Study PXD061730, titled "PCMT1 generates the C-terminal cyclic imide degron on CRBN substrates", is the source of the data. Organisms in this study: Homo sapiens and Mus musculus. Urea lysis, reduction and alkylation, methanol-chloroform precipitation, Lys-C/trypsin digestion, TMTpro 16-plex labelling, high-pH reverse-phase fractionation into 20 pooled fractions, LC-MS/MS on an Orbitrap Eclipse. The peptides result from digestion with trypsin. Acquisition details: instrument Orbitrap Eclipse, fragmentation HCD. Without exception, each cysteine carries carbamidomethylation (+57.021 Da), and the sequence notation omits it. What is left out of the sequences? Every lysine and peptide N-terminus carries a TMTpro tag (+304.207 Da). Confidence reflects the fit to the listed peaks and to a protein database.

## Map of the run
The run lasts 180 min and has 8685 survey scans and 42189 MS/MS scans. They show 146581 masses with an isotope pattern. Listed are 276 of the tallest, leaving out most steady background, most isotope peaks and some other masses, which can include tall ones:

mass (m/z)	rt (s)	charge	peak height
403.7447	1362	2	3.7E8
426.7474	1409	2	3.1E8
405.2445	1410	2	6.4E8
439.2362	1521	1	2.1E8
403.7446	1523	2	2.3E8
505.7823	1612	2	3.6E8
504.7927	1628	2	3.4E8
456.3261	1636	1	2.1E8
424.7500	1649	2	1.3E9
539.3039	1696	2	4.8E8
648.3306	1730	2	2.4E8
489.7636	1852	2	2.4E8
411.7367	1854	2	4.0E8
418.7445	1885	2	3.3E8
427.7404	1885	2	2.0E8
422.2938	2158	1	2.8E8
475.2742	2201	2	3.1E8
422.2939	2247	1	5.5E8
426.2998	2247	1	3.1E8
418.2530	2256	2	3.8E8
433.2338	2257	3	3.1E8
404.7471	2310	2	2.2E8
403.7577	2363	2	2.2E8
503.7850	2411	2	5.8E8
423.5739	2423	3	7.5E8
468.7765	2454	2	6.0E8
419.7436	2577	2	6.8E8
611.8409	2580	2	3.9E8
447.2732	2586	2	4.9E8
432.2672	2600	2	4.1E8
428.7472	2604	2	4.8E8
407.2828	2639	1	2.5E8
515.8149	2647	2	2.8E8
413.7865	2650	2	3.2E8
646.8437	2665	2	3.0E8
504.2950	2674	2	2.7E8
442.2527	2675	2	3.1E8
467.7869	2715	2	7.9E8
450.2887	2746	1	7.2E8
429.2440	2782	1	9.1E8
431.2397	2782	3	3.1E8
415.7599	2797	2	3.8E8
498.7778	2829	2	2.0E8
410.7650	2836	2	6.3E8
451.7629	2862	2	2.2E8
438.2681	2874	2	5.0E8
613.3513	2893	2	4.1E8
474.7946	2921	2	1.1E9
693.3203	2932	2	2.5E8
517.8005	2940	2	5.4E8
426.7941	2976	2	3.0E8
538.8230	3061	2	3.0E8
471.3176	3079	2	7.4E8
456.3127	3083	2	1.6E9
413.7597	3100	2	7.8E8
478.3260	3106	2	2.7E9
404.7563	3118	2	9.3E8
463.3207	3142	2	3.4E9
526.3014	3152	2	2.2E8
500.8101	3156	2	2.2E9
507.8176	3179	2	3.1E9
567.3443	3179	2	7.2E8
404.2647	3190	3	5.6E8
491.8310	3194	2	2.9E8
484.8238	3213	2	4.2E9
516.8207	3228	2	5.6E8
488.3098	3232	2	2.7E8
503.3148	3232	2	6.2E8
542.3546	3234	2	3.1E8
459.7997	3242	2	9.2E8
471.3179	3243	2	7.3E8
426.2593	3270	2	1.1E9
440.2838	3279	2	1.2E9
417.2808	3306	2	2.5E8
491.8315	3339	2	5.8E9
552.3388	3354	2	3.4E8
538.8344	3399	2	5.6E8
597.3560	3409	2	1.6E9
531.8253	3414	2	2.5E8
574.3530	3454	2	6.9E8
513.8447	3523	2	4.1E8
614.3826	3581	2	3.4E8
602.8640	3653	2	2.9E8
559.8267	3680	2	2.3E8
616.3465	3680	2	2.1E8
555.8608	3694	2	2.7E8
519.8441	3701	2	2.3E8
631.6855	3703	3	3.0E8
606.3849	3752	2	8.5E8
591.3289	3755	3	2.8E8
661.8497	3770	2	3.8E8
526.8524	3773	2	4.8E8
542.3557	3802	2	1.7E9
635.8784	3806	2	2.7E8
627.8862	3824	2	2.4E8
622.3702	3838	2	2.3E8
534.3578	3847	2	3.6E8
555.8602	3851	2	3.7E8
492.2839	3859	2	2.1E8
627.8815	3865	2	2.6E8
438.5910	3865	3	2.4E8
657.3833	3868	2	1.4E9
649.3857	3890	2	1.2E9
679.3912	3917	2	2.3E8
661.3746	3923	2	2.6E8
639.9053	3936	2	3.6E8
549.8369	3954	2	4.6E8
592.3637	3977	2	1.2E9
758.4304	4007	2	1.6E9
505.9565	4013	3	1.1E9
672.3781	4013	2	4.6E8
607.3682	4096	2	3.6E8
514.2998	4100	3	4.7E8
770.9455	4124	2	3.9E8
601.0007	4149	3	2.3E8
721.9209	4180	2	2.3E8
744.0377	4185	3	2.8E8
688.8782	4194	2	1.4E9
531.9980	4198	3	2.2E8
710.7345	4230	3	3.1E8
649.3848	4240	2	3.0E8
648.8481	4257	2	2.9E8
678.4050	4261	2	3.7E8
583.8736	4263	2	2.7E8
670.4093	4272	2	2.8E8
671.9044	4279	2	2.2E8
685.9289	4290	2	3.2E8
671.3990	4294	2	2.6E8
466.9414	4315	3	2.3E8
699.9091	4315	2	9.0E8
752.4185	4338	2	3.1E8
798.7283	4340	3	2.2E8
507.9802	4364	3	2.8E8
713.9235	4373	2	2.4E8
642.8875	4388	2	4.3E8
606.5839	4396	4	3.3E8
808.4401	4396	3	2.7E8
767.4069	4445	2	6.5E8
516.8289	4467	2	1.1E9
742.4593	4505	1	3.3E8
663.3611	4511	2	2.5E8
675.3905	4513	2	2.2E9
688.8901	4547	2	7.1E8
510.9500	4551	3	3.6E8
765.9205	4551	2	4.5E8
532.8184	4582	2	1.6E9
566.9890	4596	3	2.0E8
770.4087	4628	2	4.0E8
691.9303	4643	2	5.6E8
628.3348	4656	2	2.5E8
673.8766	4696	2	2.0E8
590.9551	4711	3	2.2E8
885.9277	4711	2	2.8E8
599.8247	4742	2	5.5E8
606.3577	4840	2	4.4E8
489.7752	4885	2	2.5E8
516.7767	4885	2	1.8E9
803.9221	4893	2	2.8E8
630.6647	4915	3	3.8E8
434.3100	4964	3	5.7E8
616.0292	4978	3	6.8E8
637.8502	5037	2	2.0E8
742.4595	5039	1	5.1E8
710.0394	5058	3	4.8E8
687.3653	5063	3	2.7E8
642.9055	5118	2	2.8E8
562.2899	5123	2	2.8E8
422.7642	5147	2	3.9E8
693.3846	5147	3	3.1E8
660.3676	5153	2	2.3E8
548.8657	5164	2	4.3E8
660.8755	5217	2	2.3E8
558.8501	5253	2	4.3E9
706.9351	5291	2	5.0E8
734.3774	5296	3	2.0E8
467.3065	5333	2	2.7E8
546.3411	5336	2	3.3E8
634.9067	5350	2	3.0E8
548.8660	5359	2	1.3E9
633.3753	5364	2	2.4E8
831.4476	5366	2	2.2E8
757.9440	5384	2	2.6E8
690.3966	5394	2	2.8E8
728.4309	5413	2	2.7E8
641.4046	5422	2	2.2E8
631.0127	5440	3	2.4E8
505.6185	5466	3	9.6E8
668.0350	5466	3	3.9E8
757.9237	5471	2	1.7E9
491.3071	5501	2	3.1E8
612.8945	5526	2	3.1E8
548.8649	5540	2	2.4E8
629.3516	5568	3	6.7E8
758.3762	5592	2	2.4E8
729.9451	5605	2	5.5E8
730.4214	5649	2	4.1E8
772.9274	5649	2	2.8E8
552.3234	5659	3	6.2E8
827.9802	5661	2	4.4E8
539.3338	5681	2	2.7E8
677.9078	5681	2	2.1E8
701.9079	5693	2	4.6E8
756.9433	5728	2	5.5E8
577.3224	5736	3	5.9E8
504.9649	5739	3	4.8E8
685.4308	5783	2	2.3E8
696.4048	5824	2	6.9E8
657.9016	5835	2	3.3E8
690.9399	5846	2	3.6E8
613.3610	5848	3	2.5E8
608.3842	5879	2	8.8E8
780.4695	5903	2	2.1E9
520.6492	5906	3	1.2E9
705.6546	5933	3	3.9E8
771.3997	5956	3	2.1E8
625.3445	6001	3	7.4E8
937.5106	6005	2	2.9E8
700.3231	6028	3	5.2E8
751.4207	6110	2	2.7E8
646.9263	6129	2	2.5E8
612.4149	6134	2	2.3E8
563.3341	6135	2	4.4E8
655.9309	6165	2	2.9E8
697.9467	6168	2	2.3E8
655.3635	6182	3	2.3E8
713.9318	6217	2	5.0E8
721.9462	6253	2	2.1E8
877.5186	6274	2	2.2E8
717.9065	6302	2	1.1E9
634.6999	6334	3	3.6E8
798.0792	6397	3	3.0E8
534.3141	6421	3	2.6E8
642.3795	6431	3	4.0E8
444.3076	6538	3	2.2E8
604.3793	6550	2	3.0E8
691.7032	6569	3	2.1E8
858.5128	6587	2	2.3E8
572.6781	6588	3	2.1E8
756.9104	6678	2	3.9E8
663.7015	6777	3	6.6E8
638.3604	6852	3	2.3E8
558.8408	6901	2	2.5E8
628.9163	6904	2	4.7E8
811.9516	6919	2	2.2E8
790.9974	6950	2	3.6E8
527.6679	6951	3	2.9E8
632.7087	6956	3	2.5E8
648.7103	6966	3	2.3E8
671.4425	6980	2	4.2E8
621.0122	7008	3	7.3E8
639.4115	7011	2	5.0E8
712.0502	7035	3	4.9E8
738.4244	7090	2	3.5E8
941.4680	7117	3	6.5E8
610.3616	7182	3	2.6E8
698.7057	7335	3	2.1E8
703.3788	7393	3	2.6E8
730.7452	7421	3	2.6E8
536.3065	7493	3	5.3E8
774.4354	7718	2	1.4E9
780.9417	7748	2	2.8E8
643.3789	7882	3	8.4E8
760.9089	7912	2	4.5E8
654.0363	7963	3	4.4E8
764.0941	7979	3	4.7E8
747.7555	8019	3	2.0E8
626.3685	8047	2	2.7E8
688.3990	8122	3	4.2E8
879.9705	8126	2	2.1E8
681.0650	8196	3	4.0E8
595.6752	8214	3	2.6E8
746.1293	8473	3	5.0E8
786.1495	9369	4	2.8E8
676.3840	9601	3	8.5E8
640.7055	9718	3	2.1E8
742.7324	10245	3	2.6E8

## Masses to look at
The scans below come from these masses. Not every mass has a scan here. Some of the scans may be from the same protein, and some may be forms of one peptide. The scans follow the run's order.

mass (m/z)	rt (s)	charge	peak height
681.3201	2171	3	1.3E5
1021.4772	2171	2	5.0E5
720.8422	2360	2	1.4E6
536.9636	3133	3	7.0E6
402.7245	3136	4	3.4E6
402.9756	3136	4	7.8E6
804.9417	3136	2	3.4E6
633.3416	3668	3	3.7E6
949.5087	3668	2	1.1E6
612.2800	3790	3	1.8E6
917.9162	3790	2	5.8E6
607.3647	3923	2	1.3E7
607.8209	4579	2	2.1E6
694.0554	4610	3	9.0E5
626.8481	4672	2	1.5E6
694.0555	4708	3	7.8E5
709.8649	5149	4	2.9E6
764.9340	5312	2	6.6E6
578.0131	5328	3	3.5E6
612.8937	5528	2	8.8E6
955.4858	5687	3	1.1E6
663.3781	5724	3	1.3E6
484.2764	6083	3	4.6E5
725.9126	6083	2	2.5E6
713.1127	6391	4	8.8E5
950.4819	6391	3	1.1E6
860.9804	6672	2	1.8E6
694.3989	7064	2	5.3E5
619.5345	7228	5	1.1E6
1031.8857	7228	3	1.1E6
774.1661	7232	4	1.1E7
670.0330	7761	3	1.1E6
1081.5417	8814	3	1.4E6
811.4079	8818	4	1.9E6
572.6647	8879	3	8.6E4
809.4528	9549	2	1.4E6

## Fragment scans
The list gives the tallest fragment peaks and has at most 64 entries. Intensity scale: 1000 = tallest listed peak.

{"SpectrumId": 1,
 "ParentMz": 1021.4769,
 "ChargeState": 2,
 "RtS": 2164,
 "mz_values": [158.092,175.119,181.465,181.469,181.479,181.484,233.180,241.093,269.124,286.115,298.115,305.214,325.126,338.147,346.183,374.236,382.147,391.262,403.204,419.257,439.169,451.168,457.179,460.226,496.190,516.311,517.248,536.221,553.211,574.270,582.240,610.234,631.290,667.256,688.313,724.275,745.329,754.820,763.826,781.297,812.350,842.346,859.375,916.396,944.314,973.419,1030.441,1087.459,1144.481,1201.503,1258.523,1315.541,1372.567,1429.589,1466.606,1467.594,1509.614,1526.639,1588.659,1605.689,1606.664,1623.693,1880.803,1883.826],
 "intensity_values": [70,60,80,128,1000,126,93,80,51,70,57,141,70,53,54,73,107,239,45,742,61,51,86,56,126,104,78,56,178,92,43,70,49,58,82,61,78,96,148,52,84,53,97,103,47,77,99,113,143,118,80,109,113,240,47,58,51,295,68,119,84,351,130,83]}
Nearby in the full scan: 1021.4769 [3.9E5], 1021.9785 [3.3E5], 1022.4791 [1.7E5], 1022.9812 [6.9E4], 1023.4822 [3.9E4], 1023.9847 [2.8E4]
Ion assignments:
- y(1) +R, 175.119
- y(4) +GGG, 346.183
- y(5) +G, 403.204
- y(6) +G, 460.226
- y(7) +G, 517.248
- y(8) +G, 574.270
- y(9) +G, 631.290
- y(10) +G, 688.313
- y(11) +G, 745.329
- y(13) +GG, 859.375
- y(14) +G, 916.396
- y(15) +G, 973.419
- y(16) +G, 1030.441
- y(17) +G, 1087.459
- y(18) +G, 1144.481
- y(19) +G, 1201.503
- y(20) +G, 1258.523
- y(21) +G, 1315.541
- y(22) +G, 1372.567
- y(23) +G, 1429.589
- y(24) +P, 1526.639
- y(24) 2+, 763.826
- y(25) +P, 1623.693
- y(25) 2+, 812.350
- b(1) +N, 419.257
- b(2) +P, 516.311
- y(1)-NH3, 158.092
- y(13)-NH3, 842.346
- y(24)-NH3, 1509.614
- y(25)-NH3, 1606.664
- a(1), 391.262
- internal PGGG, 269.124
- whole tag, 305.214
Hits:
1. NPPGGGGGGGGGGGGGGGGGGGGGGR [near certain, 99%]
From: Erythrocyte membrane protein band 4.1 like 1 (Epb41l1, E9PV14)

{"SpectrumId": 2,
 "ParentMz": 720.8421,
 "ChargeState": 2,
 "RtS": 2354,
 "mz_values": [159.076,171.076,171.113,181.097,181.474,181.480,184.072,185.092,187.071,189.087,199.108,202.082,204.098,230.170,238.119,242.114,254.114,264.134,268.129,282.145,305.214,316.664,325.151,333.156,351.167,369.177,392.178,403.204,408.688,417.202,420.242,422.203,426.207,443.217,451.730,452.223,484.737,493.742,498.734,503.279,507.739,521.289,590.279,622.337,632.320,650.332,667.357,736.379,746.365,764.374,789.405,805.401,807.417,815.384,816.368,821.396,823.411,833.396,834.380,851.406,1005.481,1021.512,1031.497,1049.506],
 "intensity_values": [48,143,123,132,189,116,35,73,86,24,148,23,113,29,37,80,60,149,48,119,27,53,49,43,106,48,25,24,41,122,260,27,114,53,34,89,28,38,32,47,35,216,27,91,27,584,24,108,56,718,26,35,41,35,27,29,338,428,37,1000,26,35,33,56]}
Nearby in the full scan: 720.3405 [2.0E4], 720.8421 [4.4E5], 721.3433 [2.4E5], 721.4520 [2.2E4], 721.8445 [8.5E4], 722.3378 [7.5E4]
Ion assignments:
- y(2) +AN, 204.098
- y(4) +TS, 392.178
- y(6) +PT, 590.279
- b(1) +D, 420.242
- b(2) +T, 521.289
- b(3) +E, 650.332
- b(4) +N, 764.374
- b(5) +S, 851.406
- b(7) +PT, 1049.506
- y(2)-NH3, 187.071
- b(2)-H2O, 503.279
- b(3)-H2O, 632.320
- b(4)-H2O, 746.365
- b(5)-H2O, 833.396
- b(5)-NH3, 834.380
- b(7)-H2O, 1031.497
- a(3), 622.337
- a(4), 736.379
- a(5), 823.411
- a(7), 1021.512
- internal SA, 159.076
- internal TS-H2O, 171.076
- internal PT-CO, 171.113
- internal PT-H2O, 181.097
- internal NS-H2O, 184.072
- internal SP, 185.092
- internal TS, 189.087
- internal PT, 199.108
- internal NS, 202.082
- whole tag, 305.214
Hits:
1. DTENSPTTSAN [near certain, 99%]
From: Breast carcinoma-amplified sequence 1 homolog (Bcas1, Q80YN3)

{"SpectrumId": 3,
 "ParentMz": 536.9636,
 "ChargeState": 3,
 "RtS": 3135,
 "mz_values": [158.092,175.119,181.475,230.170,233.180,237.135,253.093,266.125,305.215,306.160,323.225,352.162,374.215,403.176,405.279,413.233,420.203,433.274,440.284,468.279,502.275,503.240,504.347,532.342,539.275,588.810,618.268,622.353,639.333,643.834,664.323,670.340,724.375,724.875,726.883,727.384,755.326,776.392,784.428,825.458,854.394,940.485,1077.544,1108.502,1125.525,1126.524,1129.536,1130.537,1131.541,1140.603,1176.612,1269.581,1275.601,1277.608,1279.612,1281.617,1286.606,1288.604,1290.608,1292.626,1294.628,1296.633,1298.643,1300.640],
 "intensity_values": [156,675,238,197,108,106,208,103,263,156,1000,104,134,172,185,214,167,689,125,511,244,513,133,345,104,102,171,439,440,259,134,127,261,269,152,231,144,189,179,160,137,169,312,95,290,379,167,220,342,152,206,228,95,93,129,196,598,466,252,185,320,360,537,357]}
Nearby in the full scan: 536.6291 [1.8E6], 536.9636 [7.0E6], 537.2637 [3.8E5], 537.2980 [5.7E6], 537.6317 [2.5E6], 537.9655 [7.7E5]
Ion assignments:
- y(1) +R, 175.119
- y(3) +AQ, 374.215
- y(4) +Q, 502.275
- y(5) +H, 639.333
- y(6) +H, 776.392
- y(10), 1140.603
- b(1) +Y, 468.279
- b(3) +PG, 622.353
- y(1)-NH3, 158.092
- a(1), 440.284
- whole tag, 305.215
Hits:
1. YPGPLHHQAQR isolated at M+1 [near certain, 99%]
From: ELAV-like protein 4 (Elavl4, Q61701)

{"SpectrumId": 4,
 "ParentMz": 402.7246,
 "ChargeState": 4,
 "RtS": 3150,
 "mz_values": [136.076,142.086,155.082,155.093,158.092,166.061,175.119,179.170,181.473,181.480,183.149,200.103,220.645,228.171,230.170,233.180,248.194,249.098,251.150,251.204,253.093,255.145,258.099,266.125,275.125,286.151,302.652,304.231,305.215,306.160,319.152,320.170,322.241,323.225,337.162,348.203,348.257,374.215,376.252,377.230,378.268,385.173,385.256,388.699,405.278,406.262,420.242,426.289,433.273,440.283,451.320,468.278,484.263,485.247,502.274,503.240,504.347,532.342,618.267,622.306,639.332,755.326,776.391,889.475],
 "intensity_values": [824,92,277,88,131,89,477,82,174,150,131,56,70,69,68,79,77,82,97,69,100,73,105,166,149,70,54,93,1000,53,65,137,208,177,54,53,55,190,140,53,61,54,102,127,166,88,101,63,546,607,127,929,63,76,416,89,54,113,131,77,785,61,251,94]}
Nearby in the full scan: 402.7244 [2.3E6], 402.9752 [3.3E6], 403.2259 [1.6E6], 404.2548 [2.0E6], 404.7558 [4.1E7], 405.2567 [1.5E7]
Ion assignments:
- y(1) +R, 175.119
- y(3) +AQ, 374.215
- y(4) +Q, 502.274
- y(5) +H, 639.332
- y(5) 2+, 320.170
- y(6) +H, 776.391
- y(6) 2+, 388.699
- y(7) +L, 889.475
- b(1) +Y, 468.278
- y(1)-NH3, 158.092
- y(2)-NH3, 286.151
- y(4)-H2O, 484.263
- y(4)-NH3, 485.247
- y(5)-NH3, 622.306
- a(1), 440.283
- internal PG, 155.082
- internal QA, 200.103
- internal LH, 251.150
- internal HQ, 266.125
- internal HH, 275.125
- internal HQA, 337.162
- internal PLH, 348.203
- imm. Y, 136.076
- whole tag, 305.215
Hits:
1. YPGPLHHQAQR [near certain, 99%]
From: ELAV-like protein 4 (Elavl4, Q61701)

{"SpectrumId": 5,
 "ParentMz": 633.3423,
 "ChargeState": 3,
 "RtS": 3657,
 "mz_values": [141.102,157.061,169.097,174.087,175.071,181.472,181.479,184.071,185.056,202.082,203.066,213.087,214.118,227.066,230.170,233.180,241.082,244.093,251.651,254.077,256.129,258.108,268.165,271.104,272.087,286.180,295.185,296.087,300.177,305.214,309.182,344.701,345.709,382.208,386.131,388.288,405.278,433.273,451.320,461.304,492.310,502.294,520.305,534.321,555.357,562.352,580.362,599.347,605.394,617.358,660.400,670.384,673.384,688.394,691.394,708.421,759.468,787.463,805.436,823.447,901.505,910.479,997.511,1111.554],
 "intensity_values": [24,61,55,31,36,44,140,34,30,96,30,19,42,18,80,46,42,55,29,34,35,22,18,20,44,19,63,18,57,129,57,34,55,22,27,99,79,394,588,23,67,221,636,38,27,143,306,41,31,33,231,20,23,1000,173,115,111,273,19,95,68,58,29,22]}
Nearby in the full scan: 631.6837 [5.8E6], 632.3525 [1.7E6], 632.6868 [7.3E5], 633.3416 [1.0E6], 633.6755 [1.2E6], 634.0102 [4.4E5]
Ion assignments:
- y(1) +K, 451.320
- y(2) +E, 580.362
- y(3) +Q, 708.421
- y(4) +D, 823.447
- y(5) +S, 910.479
- y(6) +S, 997.511
- y(7) +N, 1111.554
- b(1) +Q, 433.273
- b(2) +S, 520.305
- b(3) +P, 617.358
- b(4) +A, 688.394
- b(5) +V, 787.463
- b(6) +N, 901.505
- y(2)-H2O, 562.352
- y(3)-NH3, 691.394
- y(3)-H2O 2+, 345.709
- y(4)-H2O, 805.436
- b(2)-H2O, 502.294
- b(3)-H2O, 599.347
- b(4)-H2O, 670.384
- a(1), 405.278
- a(2), 492.310
- a(4), 660.400
- a(5), 759.468
- internal PA-CO, 141.102
- internal SS-H2O, 157.061
- internal PA, 169.097
- internal NS-CO, 174.087
- internal SS, 175.071
- internal NS-H2O, 184.071
- internal SD-H2O, 185.056
- internal NS, 202.082
- internal SD, 203.066
- internal VN, 214.118
- internal DQ, 244.093
- internal SPA, 256.129
- internal QE, 258.108
- internal PAV, 268.165
- internal PAVN, 382.208
- whole tag, 305.214
Hits:
1. QSPAVNSSDQEK [near certain, 99%]
From: RAB11-binding protein RELCH (Relch, Q148V7)

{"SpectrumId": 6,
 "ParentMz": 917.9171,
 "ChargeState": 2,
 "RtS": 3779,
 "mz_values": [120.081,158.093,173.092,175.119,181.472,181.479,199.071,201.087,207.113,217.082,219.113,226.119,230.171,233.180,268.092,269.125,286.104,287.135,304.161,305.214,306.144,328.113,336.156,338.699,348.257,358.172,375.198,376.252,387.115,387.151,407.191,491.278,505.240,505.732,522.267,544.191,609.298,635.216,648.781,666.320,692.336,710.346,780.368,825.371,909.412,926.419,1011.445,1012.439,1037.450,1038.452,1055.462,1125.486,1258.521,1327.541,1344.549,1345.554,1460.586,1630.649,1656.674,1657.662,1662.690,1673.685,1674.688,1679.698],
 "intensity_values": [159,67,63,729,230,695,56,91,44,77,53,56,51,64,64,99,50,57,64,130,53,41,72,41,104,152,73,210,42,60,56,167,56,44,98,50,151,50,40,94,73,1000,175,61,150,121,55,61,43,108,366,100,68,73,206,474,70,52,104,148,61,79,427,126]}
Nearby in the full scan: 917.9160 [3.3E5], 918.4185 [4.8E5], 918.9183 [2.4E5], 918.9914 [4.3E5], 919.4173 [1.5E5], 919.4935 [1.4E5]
Ion assignments:
- y(1) +R, 175.119
- y(2) +E, 304.161
- y(3) +A, 375.198
- y(4) +F, 522.267
- y(5) +S, 609.298
- y(6) +T, 710.346
- y(7) +D, 825.371
- y(8) +T, 926.419
- y(9) +E, 1055.462
- y(12) +SSD, 1344.549
- b(1) +A, 376.252
- b(2) +D, 491.278
- b(5) +SSD, 780.368
- b(6) +E, 909.412
- b(8) +TD, 1125.486
- y(1)-NH3, 158.093
- y(2)-NH3, 287.135
- y(3)-NH3, 358.172
- y(4)-NH3, 505.240
- y(6)-H2O, 692.336
- y(9)-H2O, 1037.450
- a(1), 348.257
- internal AE-CO, 173.092
- internal TD-H2O, 199.071
- internal AE, 201.087
- internal TD, 217.082
- internal FA, 219.113
- internal SFA, 306.144
- internal TSF, 336.156
- internal TSFA, 407.191
- imm. F, 120.081
- whole tag, 305.214
Hits:
1. ADSSDETDTSFAER [near certain, 99%]
From: Erythrocyte membrane protein band 4.1 like 1 (Epb41l1, E9PV14)

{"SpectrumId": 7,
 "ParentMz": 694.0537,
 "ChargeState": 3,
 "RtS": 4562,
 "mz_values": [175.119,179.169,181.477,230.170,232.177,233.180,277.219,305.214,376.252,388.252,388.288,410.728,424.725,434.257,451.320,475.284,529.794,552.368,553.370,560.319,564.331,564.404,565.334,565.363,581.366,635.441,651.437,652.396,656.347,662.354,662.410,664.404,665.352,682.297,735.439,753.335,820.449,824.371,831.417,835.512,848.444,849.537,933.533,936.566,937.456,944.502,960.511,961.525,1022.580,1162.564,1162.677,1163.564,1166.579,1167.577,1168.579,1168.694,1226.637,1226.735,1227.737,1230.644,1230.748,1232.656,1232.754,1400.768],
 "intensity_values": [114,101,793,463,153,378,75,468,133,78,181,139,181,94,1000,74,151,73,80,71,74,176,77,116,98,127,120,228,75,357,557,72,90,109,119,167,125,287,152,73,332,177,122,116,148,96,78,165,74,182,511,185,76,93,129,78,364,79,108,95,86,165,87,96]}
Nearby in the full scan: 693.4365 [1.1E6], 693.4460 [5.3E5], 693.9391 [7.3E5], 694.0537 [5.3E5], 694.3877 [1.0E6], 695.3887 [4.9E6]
Ion assignments:
- y(1) +K, 451.320
- y(2) +N, 565.363
- y(3) +S, 652.396
- y(7), 1022.580
- y(8) 2+ +P, 560.319
- b(1) +E, 434.257
- b(4) +REE, 848.444
- b(4) 2+, 424.725
- b(5) +L, 961.525
- b(6) 2+ +P, 529.794
- b(9) 2+ +PSS, 665.352
- b(4)-NH3, 831.417
- b(5)-NH3, 944.502
- b(9)-H2O 2+, 656.347
- a(4), 820.449
- a(5), 933.533
- whole tag, 305.214
Hits:
1. EREELPPSSVSNK [near certain, 99%]
From: RAB11-binding protein RELCH (Relch, Q148V7)

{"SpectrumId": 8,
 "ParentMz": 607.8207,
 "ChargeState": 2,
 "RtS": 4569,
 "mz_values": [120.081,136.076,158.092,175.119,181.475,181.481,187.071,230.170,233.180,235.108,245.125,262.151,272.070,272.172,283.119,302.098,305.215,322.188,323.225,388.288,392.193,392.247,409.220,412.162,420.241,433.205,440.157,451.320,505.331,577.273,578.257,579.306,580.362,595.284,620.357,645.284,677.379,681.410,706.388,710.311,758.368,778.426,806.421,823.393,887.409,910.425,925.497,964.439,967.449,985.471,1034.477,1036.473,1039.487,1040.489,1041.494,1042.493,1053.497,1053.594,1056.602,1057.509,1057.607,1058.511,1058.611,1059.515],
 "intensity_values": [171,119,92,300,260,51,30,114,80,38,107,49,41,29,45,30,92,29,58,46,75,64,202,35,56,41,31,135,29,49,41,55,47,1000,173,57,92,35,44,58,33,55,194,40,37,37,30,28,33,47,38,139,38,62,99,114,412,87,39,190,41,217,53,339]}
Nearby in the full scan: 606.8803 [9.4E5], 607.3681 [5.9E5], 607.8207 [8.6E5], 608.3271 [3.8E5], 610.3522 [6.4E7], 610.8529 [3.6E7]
Ion assignments:
- y(1) +R, 175.119
- y(2) +S, 262.151
- y(3) +F, 409.220
- y(5) +GE, 595.284
- y(6) +D, 710.311
- y(7) +L, 823.393
- b(1) +S, 392.247
- b(2) +L, 505.331
- b(3) +D, 620.357
- b(4) +G, 677.379
- b(5) +E, 806.421
- y(1)-NH3, 158.092
- y(2)-NH3, 245.125
- y(3)-NH3, 392.193
- y(5)-H2O, 577.273
- y(5)-NH3, 578.257
- a(5), 778.426
- internal GE, 187.071
- internal FS, 235.108
- internal DGE, 302.098
- imm. F, 120.081
- whole tag, 305.215
Hits:
1. SLDGEFSR [near certain, 99%]
From: Erythrocyte membrane protein band 4.1 like 1 (Epb41l1, E9PV14)

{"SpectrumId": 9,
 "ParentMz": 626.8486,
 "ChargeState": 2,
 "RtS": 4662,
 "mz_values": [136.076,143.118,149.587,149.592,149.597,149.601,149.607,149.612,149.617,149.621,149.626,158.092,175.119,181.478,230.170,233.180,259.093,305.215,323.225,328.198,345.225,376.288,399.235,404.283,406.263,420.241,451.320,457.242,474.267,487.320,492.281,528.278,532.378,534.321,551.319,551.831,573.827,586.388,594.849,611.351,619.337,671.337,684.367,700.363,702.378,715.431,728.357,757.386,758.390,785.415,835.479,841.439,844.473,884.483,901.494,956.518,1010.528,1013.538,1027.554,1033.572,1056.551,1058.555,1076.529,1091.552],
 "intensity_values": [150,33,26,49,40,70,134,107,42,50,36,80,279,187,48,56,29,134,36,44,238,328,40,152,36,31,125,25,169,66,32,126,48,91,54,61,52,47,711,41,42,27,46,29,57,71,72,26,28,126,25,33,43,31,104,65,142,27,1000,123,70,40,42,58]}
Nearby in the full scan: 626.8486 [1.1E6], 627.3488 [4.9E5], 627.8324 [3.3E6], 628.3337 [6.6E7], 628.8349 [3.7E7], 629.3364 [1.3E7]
Ion assignments:
- y(1) +R, 175.119
- y(3) +GL, 345.225
- y(4) +E, 474.267
- y(6) +VE, 702.378
- b(1) +V, 404.283
- b(2) +M[Oxidation], 551.319
- y(1)-NH3, 158.092
- y(3)-NH3, 328.198
- y(4)-NH3, 457.242
- y(6)-H2O, 684.367
- y(7)-CH4SO, 785.415
- b(2)-CH4SO, 487.320
- b(3)-CH4SO, 586.388
- b(4)-CH4SO, 715.431
- b(5)-CH4SO, 844.473
- b(6)-CH4SO, 901.494
- a(1), 376.288
- precursor-CH4SO 2+, 594.849
- whole tag, 305.215
Hits:
1. VM[Oxidation]VEEGLR [near certain, 99%]
From: Phosphatidylserine lipase ABHD16A (Abhd16a, Q9Z1Q2)

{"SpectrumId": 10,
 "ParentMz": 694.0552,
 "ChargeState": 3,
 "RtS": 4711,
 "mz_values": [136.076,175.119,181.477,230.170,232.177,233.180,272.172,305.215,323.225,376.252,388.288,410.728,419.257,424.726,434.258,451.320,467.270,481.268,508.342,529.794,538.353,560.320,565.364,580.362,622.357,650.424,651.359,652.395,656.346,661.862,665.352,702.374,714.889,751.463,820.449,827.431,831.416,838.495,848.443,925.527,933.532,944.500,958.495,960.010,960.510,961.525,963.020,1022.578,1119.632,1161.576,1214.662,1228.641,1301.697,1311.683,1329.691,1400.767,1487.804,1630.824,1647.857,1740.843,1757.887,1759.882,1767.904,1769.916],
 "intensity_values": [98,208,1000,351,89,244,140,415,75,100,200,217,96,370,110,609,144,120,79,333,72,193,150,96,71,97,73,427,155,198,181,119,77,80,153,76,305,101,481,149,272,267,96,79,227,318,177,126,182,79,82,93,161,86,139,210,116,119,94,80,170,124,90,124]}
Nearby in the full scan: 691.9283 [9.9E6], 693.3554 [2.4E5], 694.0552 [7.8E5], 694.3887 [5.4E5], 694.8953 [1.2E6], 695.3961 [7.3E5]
The same precursor as scan 7, but 2 min later. The peaks in common include that scan's b(5), b(6) 2+, b(9) 2+, y(1), y(2), y(3), y(7) and y(8) 2+.
Ion assignments:
- y(1) +K, 451.320
- y(2) +N, 565.364
- y(3) +S, 652.395
- y(4) +V, 751.463
- y(5) +S, 838.495
- y(6) +S, 925.527
- y(7) +P, 1022.578
- y(8) +P, 1119.632
- y(8) 2+, 560.320
- b(1) +E, 434.258
- b(4) +REE, 848.443
- b(4) 2+, 424.726
- b(5) +L, 961.525
- b(5) 2+, 481.268
- b(6) 2+ +P, 529.794
- b(9) +PSS, 1329.691
- b(9) 2+, 665.352
- b(10) 2+ +V, 714.889
- b(3)-NH3, 702.374
- b(4)-NH3, 831.416
- b(5)-NH3, 944.500
- b(9)-H2O, 1311.683
- b(9)-H2O 2+, 656.346
- a(4), 820.449
- a(5), 933.532
- a(9), 1301.697
- whole tag, 305.215
Hits:
1. EREELPPSSVSNK [near certain, 99%]
From: RAB11-binding protein RELCH (Relch, Q148V7)

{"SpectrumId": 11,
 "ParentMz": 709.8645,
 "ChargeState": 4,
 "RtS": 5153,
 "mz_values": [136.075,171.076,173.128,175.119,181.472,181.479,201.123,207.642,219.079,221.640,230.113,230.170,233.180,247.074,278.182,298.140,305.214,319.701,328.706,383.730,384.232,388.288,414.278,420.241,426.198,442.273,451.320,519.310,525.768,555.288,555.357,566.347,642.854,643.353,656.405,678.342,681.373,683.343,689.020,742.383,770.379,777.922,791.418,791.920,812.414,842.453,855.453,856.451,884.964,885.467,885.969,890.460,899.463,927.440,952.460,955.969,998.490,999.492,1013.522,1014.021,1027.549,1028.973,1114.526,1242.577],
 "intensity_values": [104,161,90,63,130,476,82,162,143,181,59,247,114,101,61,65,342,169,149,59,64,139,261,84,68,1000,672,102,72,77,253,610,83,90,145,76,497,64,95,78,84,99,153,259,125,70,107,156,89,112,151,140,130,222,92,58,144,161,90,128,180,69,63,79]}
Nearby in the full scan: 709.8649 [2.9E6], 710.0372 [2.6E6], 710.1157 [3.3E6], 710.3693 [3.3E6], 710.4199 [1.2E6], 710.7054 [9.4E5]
Ion assignments:
- y(1) +K, 451.320
- y(2) +D, 566.347
- y(3) +D, 681.373
- y(4) +M, 812.414
- y(5) +D, 927.440
- b(1) +H, 442.273
- b(1) 2+, 221.640
- b(2) +L, 555.357
- b(2) 2+, 278.182
- b(3) +T, 656.405
- b(3) 2+, 328.706
- b(6) +QQD, 1027.549
- b(8) 2+ +TR, 642.854
- b(11) 2+ +PAE, 791.418
- b(12) 2+ +Q, 855.453
- b(3)-H2O 2+, 319.701
- b(4)-H2O 2+, 383.730
- a(1), 414.278
- internal SL-CO, 173.128
- internal SL, 201.123
- internal DM-CO, 219.079
- internal TQ, 230.113
- internal DM, 247.074
- internal PAE, 298.140
- internal PAEQ, 426.198
- whole tag, 305.214
- b(8) 2+ isotope, 643.353
- b(11) 2+ isotope, 791.920
Hits:
1. HLTQQDTRPAEQSLDMDDK [near certain, 99%]
From: Erythrocyte membrane protein band 4.1 like 1 (Epb41l1, E9PV14)

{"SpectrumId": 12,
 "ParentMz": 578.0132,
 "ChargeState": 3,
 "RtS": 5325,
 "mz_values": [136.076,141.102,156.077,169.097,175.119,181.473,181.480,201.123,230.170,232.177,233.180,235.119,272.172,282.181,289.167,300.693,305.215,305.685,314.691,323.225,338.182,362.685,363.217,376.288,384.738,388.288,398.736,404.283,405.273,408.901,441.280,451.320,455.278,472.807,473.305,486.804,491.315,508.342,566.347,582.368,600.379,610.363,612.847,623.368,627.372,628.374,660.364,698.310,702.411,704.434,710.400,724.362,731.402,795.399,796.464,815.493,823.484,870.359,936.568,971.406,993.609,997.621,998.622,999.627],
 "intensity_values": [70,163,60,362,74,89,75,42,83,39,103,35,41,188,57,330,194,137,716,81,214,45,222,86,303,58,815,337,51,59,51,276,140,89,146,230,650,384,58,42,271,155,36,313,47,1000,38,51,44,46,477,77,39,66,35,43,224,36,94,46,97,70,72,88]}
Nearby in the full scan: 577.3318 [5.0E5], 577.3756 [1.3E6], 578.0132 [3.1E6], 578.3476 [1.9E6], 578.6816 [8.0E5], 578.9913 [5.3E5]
Ion assignments:
- y(1) +K, 451.320
- y(2) +G, 508.342
- y(3) +D, 623.368
- y(4) +S, 710.400
- y(5) +L, 823.484
- y(6) +L, 936.568
- b(1) +V, 404.283
- b(2) +S, 491.315
- b(3) +H, 628.374
- b(3) 2+, 314.691
- b(4) 2+ +P, 363.217
- b(5) +A, 796.464
- b(5) 2+, 398.736
- b(6) 2+ +L, 455.278
- b(9) 2+ +LSD, 612.847
- b(2)-H2O, 473.305
- b(3)-H2O, 610.363
- b(3)-H2O 2+, 305.685
- a(1), 376.288
- a(3), 600.379
- internal PA-CO, 141.102
- internal PA, 169.097
- internal LS, 201.123
- internal HP, 235.119
- internal PAL, 282.181
- whole tag, 305.215
Hits:
1. VSHPALLSDGK [near certain, 99%]
From: Laminin subunit alpha-1 (Lama1, P19137)

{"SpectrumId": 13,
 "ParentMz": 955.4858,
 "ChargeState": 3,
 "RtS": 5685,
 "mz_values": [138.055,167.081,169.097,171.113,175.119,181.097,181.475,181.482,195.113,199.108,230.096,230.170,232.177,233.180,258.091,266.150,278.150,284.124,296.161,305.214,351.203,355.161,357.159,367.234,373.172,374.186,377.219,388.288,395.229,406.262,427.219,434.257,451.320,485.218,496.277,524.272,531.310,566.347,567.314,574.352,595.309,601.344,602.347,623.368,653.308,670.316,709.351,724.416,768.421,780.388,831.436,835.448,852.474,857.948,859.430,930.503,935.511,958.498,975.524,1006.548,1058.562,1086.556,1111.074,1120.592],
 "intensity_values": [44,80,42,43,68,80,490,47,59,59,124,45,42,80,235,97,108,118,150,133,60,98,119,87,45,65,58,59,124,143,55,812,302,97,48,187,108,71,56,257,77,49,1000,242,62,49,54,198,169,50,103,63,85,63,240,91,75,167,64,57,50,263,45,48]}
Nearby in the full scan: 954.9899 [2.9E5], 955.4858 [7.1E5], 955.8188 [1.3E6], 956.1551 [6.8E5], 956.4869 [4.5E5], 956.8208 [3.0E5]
Ion assignments:
- y(1) +K, 451.320
- y(2) +D, 566.347
- y(3) +G, 623.368
- y(4) +T, 724.416
- y(5) +Q, 852.474
- b(1) +E, 434.257
- b(2) +P, 531.310
- b(3) +A, 602.347
- b(5) +PC, 859.430
- b(6) +V, 958.498
- b(7) +Q, 1086.556
- y(5)-NH3, 835.448
- y(6)-CH4SO, 935.511
- y(7)-CH4SO, 1006.548
- y(8)-CH4SO, 1120.592
- a(1), 406.262
- a(3), 574.352
- a(5), 831.436
- a(6), 930.503
- a(7), 1058.562
- internal PA, 169.097
- internal PT-CO, 171.113
- internal PT-H2O, 181.097
- internal PP, 195.113
- internal PT, 199.108
- internal PC-CO, 230.096
- internal PC, 258.091
- internal PAP, 266.150
- internal PPT-H2O, 278.150
- internal PPT, 296.161
- internal PCV, 357.159
- internal PPTV, 395.229
- internal PTVE, 427.219
- internal PCVQ, 485.218
- internal PPTVE, 524.272
- internal PPTVEA, 595.309
- internal PAPCVQ, 653.308
- whole tag, 305.214
Hits:
1. EPAPCVQPPTVEANAM[Oxidation]QTGDK [near certain, 99%]
From: Breast carcinoma-amplified sequence 1 homolog (Bcas1, Q80YN3)

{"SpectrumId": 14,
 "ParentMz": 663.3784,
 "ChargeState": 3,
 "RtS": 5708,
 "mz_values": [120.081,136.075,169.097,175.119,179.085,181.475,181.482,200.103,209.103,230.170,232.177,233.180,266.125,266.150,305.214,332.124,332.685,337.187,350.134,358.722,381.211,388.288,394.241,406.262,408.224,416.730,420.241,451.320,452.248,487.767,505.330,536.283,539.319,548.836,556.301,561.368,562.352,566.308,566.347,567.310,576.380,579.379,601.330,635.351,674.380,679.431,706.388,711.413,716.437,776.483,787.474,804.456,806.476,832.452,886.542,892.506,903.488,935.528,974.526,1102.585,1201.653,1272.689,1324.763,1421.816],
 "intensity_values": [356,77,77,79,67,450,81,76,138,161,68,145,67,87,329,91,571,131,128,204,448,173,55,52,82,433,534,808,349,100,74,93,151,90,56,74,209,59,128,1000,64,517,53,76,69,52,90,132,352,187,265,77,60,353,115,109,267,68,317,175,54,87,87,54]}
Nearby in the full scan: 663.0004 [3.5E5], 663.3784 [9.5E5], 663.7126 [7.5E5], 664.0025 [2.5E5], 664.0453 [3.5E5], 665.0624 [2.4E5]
Ion assignments:
- y(1) +K, 451.320
- y(2) +Q, 579.379
- y(3) +H, 716.437
- y(3) 2+, 358.722
- y(4) +A, 787.474
- y(4) 2+, 394.241
- y(5) +V, 886.542
- y(10), 1324.763
- y(11) +P, 1421.816
- y(11) 2+, 711.413
- b(1) +D, 420.241
- b(2) +F, 567.310
- b(5) +PPA, 832.452
- b(6) +A, 903.488
- b(7) +A, 974.526
- b(8) +Q, 1102.585
- b(9) +V, 1201.653
- b(10) +A, 1272.689
- y(2)-H2O, 561.368
- y(2)-NH3, 562.352
- a(2), 539.319
- a(5), 804.456
- internal PA, 169.097
- internal AQ, 200.103
- internal AH, 209.103
- internal HQ, 266.125
- internal PPA, 266.150
- internal PPAA, 337.187
- internal PPAAA, 408.224
- internal PPAAAQ, 536.283
- imm. F, 120.081
- whole tag, 305.214
Hits:
1. DFPPAAAQVAHQK [near certain, 99%]
From: Death-associated protein 1 (Dap, Q91XC8)

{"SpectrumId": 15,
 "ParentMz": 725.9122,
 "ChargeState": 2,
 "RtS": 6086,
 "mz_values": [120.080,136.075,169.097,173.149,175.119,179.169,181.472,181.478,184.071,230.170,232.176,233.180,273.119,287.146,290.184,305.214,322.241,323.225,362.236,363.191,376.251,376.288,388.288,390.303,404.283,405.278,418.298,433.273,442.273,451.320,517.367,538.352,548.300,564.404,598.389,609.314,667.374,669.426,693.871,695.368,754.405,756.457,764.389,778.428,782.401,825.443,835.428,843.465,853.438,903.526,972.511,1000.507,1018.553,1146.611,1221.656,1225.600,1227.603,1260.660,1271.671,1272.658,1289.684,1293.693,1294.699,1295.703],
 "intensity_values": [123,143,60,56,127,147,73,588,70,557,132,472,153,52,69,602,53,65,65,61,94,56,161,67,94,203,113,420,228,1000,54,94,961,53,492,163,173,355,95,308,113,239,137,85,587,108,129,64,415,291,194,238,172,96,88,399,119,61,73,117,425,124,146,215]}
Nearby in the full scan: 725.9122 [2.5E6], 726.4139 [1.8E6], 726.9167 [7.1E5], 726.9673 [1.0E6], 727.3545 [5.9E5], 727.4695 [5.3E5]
Ion assignments:
- y(1) +K, 451.320
- y(2) +F, 598.389
- y(3) +A, 669.426
- y(4) +S, 756.457
- y(5) +F, 903.526
- y(6) +D, 1018.553
- b(1) +Q, 433.273
- b(2) +D, 548.300
- b(3) +F, 695.368
- b(4) +S, 782.401
- b(5) +A, 853.438
- b(6) +F, 1000.507
- b(4)-H2O, 764.389
- b(5)-H2O, 835.428
- a(1), 405.278
- a(3), 667.374
- a(4), 754.405
- a(5), 825.443
- a(6), 972.511
- imm. F, 120.080
- whole tag, 305.214
Hits:
1. QDFSAFK [near certain, 99%]
From: Metal transporter CNNM2 (Cnnm2, Q3TWN3)

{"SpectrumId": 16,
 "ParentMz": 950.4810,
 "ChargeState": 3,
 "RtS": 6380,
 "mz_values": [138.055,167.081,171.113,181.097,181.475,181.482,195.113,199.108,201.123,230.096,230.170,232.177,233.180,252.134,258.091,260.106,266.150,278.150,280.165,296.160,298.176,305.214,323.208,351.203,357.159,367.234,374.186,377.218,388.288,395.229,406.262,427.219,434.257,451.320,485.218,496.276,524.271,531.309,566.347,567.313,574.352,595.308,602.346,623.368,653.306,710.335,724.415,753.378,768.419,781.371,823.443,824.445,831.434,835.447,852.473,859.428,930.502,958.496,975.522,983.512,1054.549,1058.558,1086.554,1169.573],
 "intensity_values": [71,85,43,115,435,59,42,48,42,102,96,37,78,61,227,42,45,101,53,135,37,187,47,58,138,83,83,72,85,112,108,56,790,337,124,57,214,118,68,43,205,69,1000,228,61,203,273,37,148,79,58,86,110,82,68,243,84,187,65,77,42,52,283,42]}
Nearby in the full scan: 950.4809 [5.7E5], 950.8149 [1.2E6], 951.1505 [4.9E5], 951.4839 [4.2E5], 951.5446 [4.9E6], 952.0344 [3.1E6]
Against scan 13, this peptide measures about 15.01 Da lighter. Shared peaks include that scan's b(5), b(6), b(7), y(1), y(2), y(3), y(4) and y(5).
Ion assignments:
- y(1) +K, 451.320
- y(2) +D, 566.347
- y(3) +G, 623.368
- y(4) +T, 724.415
- y(5) +Q, 852.473
- y(6) +M, 983.512
- y(7) +A, 1054.549
- y(8) +N[Deamidated], 1169.573
- b(1) +E, 434.257
- b(2) +P, 531.309
- b(3) +A, 602.346
- b(5) +PC, 859.428
- b(6) +V, 958.496
- b(7) +Q, 1086.554
- y(5)-NH3, 835.447
- a(1), 406.262
- a(3), 574.352
- a(5), 831.434
- a(6), 930.502
- a(7), 1058.558
- internal PT-CO, 171.113
- internal PT-H2O, 181.097
- internal PP, 195.113
- internal PT, 199.108
- internal TV, 201.123
- internal PC-CO, 230.096
- internal PC, 258.091
- internal CV, 260.106
- internal PAP, 266.150
- internal PPT-H2O, 278.150
- internal PTV-H2O, 280.165
- internal PPT, 296.160
- internal PTV, 298.176
- internal PCV, 357.159
- internal PPTV, 395.229
- internal PTVE, 427.219
- internal PCVQ, 485.218
- internal PPTVE, 524.271
- internal PPTVEA, 595.308
- internal PAPCVQ, 653.306
- whole tag, 305.214
Hits:
1. EPAPCVQPPTVEAN[Deamidated]AMQTGDK [near certain, 98%]
From: Breast carcinoma-amplified sequence 1 homolog (Bcas1, Q80YN3)

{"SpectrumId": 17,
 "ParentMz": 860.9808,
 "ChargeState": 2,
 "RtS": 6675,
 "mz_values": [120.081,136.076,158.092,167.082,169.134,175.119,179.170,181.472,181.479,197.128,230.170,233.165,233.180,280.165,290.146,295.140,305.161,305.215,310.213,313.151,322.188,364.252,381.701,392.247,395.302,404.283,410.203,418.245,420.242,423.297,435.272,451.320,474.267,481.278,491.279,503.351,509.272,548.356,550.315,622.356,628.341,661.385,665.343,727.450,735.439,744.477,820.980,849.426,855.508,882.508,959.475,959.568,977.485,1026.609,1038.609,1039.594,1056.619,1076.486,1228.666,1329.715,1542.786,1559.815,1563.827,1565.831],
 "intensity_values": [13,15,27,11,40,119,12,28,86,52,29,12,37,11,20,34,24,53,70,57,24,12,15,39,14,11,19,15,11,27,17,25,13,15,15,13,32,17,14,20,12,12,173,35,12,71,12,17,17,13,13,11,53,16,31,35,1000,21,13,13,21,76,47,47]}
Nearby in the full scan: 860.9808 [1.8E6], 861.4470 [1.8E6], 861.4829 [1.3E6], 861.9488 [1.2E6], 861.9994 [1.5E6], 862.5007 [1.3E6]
Ion assignments:
- y(1) +R, 175.119
- y(2) +F, 322.188
- y(3) +L, 435.272
- y(4) +L, 548.356
- y(6) +PV, 744.477
- y(8) +SQ, 959.568
- y(9) +P, 1056.619
- y(11) +GD, 1228.666
- y(12) +T, 1329.715
- b(1) +S, 392.247
- b(3) +TG, 550.315
- b(4) +D, 665.343
- b(6) +PS, 849.426
- b(7) +Q, 977.485
- y(1)-NH3, 158.092
- y(2)-NH3, 305.161
- y(3)-NH3, 418.245
- y(6)-NH3, 727.450
- y(7)-NH3, 855.508
- y(9)-H2O, 1038.609
- y(9)-NH3, 1039.594
- b(7)-H2O, 959.475
- a(1), 364.252
- internal PV-CO, 169.134
- internal PV, 197.128
- internal PSQ-H2O, 295.140
- internal PVL, 310.213
- internal PSQ, 313.151
- internal PSQP, 410.203
- internal PVLL, 423.297
- internal PSQPV, 509.272
- internal PSQPVL, 622.356
- imm. F, 120.081
- whole tag, 305.215
Hits:
1. STGDPSQPVLLFR [near certain, 99%]
From: Inosine triphosphate pyrophosphatase (Itpa, Q9D892)

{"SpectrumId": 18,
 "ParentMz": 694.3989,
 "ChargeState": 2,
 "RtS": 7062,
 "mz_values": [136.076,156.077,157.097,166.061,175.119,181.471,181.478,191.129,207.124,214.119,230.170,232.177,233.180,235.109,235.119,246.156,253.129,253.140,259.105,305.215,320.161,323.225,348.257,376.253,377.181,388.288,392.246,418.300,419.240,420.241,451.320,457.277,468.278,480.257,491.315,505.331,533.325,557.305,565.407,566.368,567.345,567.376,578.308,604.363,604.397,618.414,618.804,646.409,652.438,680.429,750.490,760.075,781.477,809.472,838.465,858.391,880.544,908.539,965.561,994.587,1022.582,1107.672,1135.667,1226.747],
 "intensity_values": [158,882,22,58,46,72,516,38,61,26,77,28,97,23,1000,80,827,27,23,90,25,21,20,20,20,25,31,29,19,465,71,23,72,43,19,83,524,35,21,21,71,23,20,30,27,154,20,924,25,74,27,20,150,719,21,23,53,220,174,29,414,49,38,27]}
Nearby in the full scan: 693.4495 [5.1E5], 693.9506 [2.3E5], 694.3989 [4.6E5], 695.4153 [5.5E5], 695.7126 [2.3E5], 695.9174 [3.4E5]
Ion assignments:
- y(1) +H, 156.077
- y(2) +P, 253.129
- y(5) +GGL, 480.257
- b(1) +D, 420.241
- b(2) +L, 533.325
- b(3) +I, 646.409
- b(4) +Y, 809.472
- b(5) +V, 908.539
- b(6) +G, 965.561
- b(7) +G, 1022.582
- b(8) +L, 1135.667
- y(2)-H2O, 235.119
- a(1), 392.246
- a(2), 505.331
- a(3), 618.414
- a(4), 781.477
- a(5), 880.544
- a(7), 994.587
- a(8), 1107.672
- internal VG, 157.097
- internal VGG, 214.119
- internal YVG, 320.161
- internal YVGG, 377.181
- imm. Y, 136.076
- whole tag, 305.215
Hits:
1. DLIYVGGLPH [near certain, 99%]
From: Laminin subunit alpha-1 (Lama1, P19137)

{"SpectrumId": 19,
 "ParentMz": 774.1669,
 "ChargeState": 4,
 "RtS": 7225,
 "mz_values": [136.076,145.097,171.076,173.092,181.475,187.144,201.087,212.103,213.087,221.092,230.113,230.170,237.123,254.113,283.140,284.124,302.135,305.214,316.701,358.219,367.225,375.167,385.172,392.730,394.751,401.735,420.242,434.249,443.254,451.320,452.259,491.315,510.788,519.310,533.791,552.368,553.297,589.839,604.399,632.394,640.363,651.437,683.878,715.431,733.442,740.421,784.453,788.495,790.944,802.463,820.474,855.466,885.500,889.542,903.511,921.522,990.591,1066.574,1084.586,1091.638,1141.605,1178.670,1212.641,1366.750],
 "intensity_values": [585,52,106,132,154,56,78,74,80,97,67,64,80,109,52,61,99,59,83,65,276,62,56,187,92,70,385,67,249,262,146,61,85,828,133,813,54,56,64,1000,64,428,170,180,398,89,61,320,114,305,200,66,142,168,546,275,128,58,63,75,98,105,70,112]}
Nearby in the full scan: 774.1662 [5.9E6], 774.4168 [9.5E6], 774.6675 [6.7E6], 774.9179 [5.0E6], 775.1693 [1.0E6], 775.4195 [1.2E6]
Ion assignments:
- y(1) +K, 451.320
- y(2) +T, 552.368
- y(3) +V, 651.437
- y(4) +H, 788.495
- y(4) 2+, 394.751
- y(5) +T, 889.542
- y(6) +T, 990.591
- y(7) +T, 1091.638
- y(8) +S, 1178.670
- y(8) 2+, 589.839
- y(9) 2+ +T, 640.363
- y(10) +S, 1366.750
- y(10) 2+, 683.878
- y(11) 2+ +L, 740.421
- y(12) 2+ +T, 790.944
- y(13) 2+ +E, 855.466
- b(1) +D, 420.242
- b(2) +V, 519.310
- b(3) +L, 632.394
- b(4) +T, 733.442
- b(5) +S, 820.474
- b(6) +T, 921.522
- b(7) +Y, 1084.586
- b(8) +G, 1141.605
- b(9) +A, 1212.641
- b(4)-H2O, 715.431
- b(5)-H2O, 802.463
- b(6)-H2O, 903.511
- b(7)-H2O, 1066.574
- a(2), 491.315
- a(3), 604.399
- internal AT-CO, 145.097
- internal AT, 173.092
- internal AE, 201.087
- internal GAT-H2O, 212.103
- internal YG, 221.092
- internal GAT, 230.113
- internal TAE-H2O, 284.124
- internal TAE, 302.135
- imm. Y, 136.076
- whole tag, 305.214
Hits:
1. DVLTSTYGATAETLSTSTTTHVTK [near certain, 99%]
From: Erythrocyte membrane protein band 4.1 like 1 (Epb41l1, E9PV14)

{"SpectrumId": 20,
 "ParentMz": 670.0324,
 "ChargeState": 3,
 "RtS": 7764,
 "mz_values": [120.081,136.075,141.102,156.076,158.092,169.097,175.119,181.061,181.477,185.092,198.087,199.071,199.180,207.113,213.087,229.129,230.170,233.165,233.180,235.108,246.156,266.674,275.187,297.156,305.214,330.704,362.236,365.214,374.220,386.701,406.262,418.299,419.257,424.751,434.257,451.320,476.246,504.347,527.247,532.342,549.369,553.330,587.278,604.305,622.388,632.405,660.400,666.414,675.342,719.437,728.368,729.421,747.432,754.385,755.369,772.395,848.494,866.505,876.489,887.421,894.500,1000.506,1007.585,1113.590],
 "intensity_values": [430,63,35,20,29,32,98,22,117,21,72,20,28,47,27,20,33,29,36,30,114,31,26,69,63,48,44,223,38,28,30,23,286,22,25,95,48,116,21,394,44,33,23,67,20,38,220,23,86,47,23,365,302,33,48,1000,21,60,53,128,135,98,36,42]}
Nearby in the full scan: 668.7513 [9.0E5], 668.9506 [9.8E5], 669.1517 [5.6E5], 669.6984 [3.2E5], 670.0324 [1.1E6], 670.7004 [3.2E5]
Ion assignments:
- y(1) +R, 175.119
- y(2) +A, 246.156
- y(4) +TE, 476.246
- y(5) +Q, 604.305
- y(6) +A, 675.342
- y(7) +P, 772.395
- y(7) 2+, 386.701
- y(8) +D, 887.421
- y(9) +L, 1000.506
- y(10) +L, 1113.590
- b(1) +G, 362.236
- b(2) +G, 419.257
- b(3) +L, 532.342
- b(4) +Q, 660.400
- b(5) +S, 747.432
- b(6) +F, 894.500
- b(7) +L, 1007.585
- y(1)-NH3, 158.092
- y(2)-NH3, 229.129
- y(5)-NH3, 587.278
- y(7)-H2O, 754.385
- y(7)-NH3, 755.369
- b(5)-H2O, 729.421
- b(6)-H2O, 876.489
- a(3), 504.347
- a(4), 632.405
- a(5), 719.437
- a(6), 866.505
- internal PA-CO, 141.102
- internal PA, 169.097
- internal DP-CO, 185.092
- internal SF-CO, 207.113
- internal DP, 213.087
- internal SF, 235.108
- internal PAQ, 297.156
- internal PAQTE, 527.247
- imm. F, 120.081
- whole tag, 305.214
Hits:
1. GGLQSFLLDPAQTEAR isolated at M+1 [near certain, 99%]
From: Erythrocyte membrane protein band 4.1 like 1 (Epb41l1, E9PV14)

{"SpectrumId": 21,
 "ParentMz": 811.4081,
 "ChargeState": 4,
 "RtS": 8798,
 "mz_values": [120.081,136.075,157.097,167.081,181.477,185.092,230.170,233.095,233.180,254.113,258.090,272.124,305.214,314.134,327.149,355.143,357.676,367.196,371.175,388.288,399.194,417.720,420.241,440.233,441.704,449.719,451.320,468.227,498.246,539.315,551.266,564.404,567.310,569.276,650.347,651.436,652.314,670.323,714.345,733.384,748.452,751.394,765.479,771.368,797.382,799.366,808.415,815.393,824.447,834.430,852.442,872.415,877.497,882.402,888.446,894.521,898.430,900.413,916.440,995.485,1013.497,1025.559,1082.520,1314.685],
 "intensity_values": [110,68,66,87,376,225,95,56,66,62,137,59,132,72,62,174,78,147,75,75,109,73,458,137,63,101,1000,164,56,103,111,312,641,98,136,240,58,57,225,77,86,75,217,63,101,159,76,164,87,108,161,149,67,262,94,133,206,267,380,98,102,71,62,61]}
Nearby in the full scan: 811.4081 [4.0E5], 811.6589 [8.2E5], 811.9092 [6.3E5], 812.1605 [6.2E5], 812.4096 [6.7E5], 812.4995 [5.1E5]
Ion assignments:
- y(1) +K, 451.320
- y(2) +L, 564.404
- y(3) +S, 651.436
- y(4) +N, 765.479
- y(5) +E, 894.521
- y(6) +M, 1025.559
- y(9) +STT, 1314.685
- b(1) +D, 420.241
- b(2) +F, 567.310
- b(3) +M[Oxidation], 714.345
- b(4) +T, 815.393
- b(5) +T, 916.440
- b(6) +P, 1013.497
- y(4)-NH3, 748.452
- y(5)-NH3, 877.497
- b(3)-CH4SO, 650.347
- b(4)-CH4SO, 751.394
- b(4)-H2O, 797.382
- b(5)-CH4SO, 852.442
- b(5)-H2O, 898.430
- b(6)-H2O, 995.485
- a(2), 539.315
- a(5), 888.446
- internal TM, 233.095
- internal PC, 258.090
- internal PPC, 355.143
- internal PCI, 371.175
- internal PPCI, 468.227
- internal PPCIT, 569.276
- internal PPCITT, 670.323
- imm. F, 120.081
- whole tag, 305.214
Hits:
1. DFM[Oxidation]TTPPCITTETISTTMENSLK [near certain, 99%]
From: Erythrocyte membrane protein band 4.1 like 1 (Epb41l1, E9PV14)

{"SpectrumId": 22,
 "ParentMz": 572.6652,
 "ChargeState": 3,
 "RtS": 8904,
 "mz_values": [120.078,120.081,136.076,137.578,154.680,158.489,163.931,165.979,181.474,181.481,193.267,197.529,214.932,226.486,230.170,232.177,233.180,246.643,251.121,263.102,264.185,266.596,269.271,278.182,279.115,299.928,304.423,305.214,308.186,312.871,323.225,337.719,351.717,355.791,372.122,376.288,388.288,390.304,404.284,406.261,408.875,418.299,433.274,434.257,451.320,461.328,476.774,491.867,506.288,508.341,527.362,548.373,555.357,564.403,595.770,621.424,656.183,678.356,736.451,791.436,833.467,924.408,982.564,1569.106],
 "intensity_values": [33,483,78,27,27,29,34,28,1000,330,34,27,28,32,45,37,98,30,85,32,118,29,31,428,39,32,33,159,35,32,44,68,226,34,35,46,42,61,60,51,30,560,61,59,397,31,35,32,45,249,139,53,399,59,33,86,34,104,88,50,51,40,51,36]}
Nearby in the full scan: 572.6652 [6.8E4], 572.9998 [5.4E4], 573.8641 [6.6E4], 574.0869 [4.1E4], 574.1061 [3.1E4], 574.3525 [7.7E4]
Ion assignments:
- y(1) +K, 451.320
- y(2) +G, 508.341
- y(3) +L, 621.424
- y(4) +D, 736.451
- b(1) +L, 418.299
- b(2) +H, 555.357
- b(2) 2+, 278.182
- b(3) 2+ +F, 351.717
- b(4) +M, 833.467
- a(1), 390.304
- a(2), 527.362
- internal FM-CO, 251.121
- internal FD, 263.102
- internal FM, 279.115
- imm. F, 120.081
- whole tag, 305.214
Hits:
1. LHFMFDLGK [near certain, 99%]
From: Laminin subunit alpha-1 (Lama1, P19137)

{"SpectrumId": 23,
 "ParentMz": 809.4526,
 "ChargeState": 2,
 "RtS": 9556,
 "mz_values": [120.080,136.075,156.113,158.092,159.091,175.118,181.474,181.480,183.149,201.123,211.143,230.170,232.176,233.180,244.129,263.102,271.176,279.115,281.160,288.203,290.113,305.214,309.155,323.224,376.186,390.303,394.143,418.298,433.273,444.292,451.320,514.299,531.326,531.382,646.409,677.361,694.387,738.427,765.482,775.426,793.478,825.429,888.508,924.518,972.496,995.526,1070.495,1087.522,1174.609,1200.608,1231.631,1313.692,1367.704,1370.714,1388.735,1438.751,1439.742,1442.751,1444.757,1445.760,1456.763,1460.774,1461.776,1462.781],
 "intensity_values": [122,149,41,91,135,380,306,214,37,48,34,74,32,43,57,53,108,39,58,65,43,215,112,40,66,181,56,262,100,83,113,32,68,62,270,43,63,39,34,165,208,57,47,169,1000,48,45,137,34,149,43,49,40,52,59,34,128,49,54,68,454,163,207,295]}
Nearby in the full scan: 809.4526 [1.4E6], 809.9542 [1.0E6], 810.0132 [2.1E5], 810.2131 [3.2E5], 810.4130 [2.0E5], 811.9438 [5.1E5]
Ion assignments:
- y(1) +R, 175.118
- y(2) +L, 288.203
- y(4) +GV, 444.292
- y(5) +S, 531.326
- y(6) +Y, 694.387
- y(7) +M, 825.429
- y(8) +F, 972.496
- y(9) +D, 1087.522
- y(10) +I, 1200.608
- b(1) +L, 418.298
- b(2) +I, 531.382
- b(3) +D, 646.409
- b(4) +F, 793.478
- b(5) +M, 924.518
- b(7) +YS, 1174.609
- b(8) +G, 1231.631
- y(1)-NH3, 158.092
- y(2)-NH3, 271.176
- y(5)-NH3, 514.299
- y(6)-NH3, 677.361
- y(9)-NH3, 1070.495
- a(1), 390.303
- a(4), 765.482
- internal SGV, 244.129
- internal DF, 263.102
- internal FM, 279.115
- internal IDF, 376.186
- internal DFM, 394.143
- imm. F, 120.080
- imm. Y, 136.075
- whole tag, 305.214
Hits:
1. LIDFMYSGVLR [near certain, 99%]
From: Zinc finger and BTB domain-containing protein 20 (Zbtb20, Q8K0L9)

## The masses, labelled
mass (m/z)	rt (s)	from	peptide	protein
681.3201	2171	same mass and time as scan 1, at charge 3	NPPGGGGGGGGGGGGGGGGGGGGGGR	Epb41l1
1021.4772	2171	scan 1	NPPGGGGGGGGGGGGGGGGGGGGGGR	Epb41l1
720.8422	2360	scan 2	DTENSPTTSAN	Bcas1
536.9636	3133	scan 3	YPGPLHHQAQR isolated at M+1	Elavl4
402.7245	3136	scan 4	YPGPLHHQAQR	Elavl4
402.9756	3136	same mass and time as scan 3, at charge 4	YPGPLHHQAQR isolated at M+1	Elavl4
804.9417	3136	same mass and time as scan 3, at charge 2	YPGPLHHQAQR isolated at M+1	Elavl4
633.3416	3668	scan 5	QSPAVNSSDQEK	Relch
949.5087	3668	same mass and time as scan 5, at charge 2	QSPAVNSSDQEK	Relch
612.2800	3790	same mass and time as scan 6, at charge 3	ADSSDETDTSFAER	Epb41l1
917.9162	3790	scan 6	ADSSDETDTSFAER	Epb41l1
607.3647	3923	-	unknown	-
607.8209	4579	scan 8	SLDGEFSR	Epb41l1
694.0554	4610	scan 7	EREELPPSSVSNK	Relch
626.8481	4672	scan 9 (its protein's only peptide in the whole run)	VM[Oxidation]VEEGLR	Abhd16a (rests on one peptide)
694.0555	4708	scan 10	EREELPPSSVSNK	Relch
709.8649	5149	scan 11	HLTQQDTRPAEQSLDMDDK	Epb41l1
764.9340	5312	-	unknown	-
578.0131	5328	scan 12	VSHPALLSDGK	Lama1
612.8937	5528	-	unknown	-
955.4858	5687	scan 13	EPAPCVQPPTVEANAM[Oxidation]QTGDK	Bcas1
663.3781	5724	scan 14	DFPPAAAQVAHQK	Dap
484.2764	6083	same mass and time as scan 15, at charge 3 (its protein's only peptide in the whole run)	QDFSAFK	Cnnm2 (rests on one peptide)
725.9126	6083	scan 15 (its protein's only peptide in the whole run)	QDFSAFK	Cnnm2 (rests on one peptide)
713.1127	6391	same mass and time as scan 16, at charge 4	EPAPCVQPPTVEAN[Deamidated]AMQTGDK	Bcas1
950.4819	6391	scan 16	EPAPCVQPPTVEAN[Deamidated]AMQTGDK	Bcas1
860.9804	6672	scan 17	STGDPSQPVLLFR	Itpa
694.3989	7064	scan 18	DLIYVGGLPH	Lama1
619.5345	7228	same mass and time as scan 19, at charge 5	DVLTSTYGATAETLSTSTTTHVTK	Epb41l1
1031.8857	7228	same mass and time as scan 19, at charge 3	DVLTSTYGATAETLSTSTTTHVTK	Epb41l1
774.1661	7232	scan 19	DVLTSTYGATAETLSTSTTTHVTK	Epb41l1
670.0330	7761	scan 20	GGLQSFLLDPAQTEAR isolated at M+1	Epb41l1
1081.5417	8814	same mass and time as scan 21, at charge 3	DFM[Oxidation]TTPPCITTETISTTMENSLK	Epb41l1
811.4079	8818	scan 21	DFM[Oxidation]TTPPCITTETISTTMENSLK	Epb41l1
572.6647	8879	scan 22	LHFMFDLGK	Lama1
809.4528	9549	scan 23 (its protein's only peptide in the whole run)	LIDFMYSGVLR	Zbtb20 (rests on one peptide)

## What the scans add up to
- Scans 1, 6, 8, 11, 19, 20 and 21: 7 peptides of Erythrocyte membrane protein band 4.1 like 1 (Epb41l1, E9PV14). These scans cover residues 48-66, 430-437, 719-748, 894-919, 1414-1436 and 1465-1488 of its 1556 residues.
- Scans 2, 13 and 16: 2 peptides of Breast carcinoma-amplified sequence 1 homolog (Bcas1, Q80YN3). These scans cover residues 356-366 and 570-590 of its 633 residues.
- Scans 5, 7 and 10: 2 peptides of RAB11-binding protein RELCH (Relch, Q148V7). These scans cover residues 421-432 and 461-473 of its 1216 residues.
- Scans 12, 18 and 22: 3 peptides of Laminin subunit alpha-1 (Lama1, P19137). These scans cover residues 2439-2448, 2781-2789 and 2794-2804 of its 3083 residues.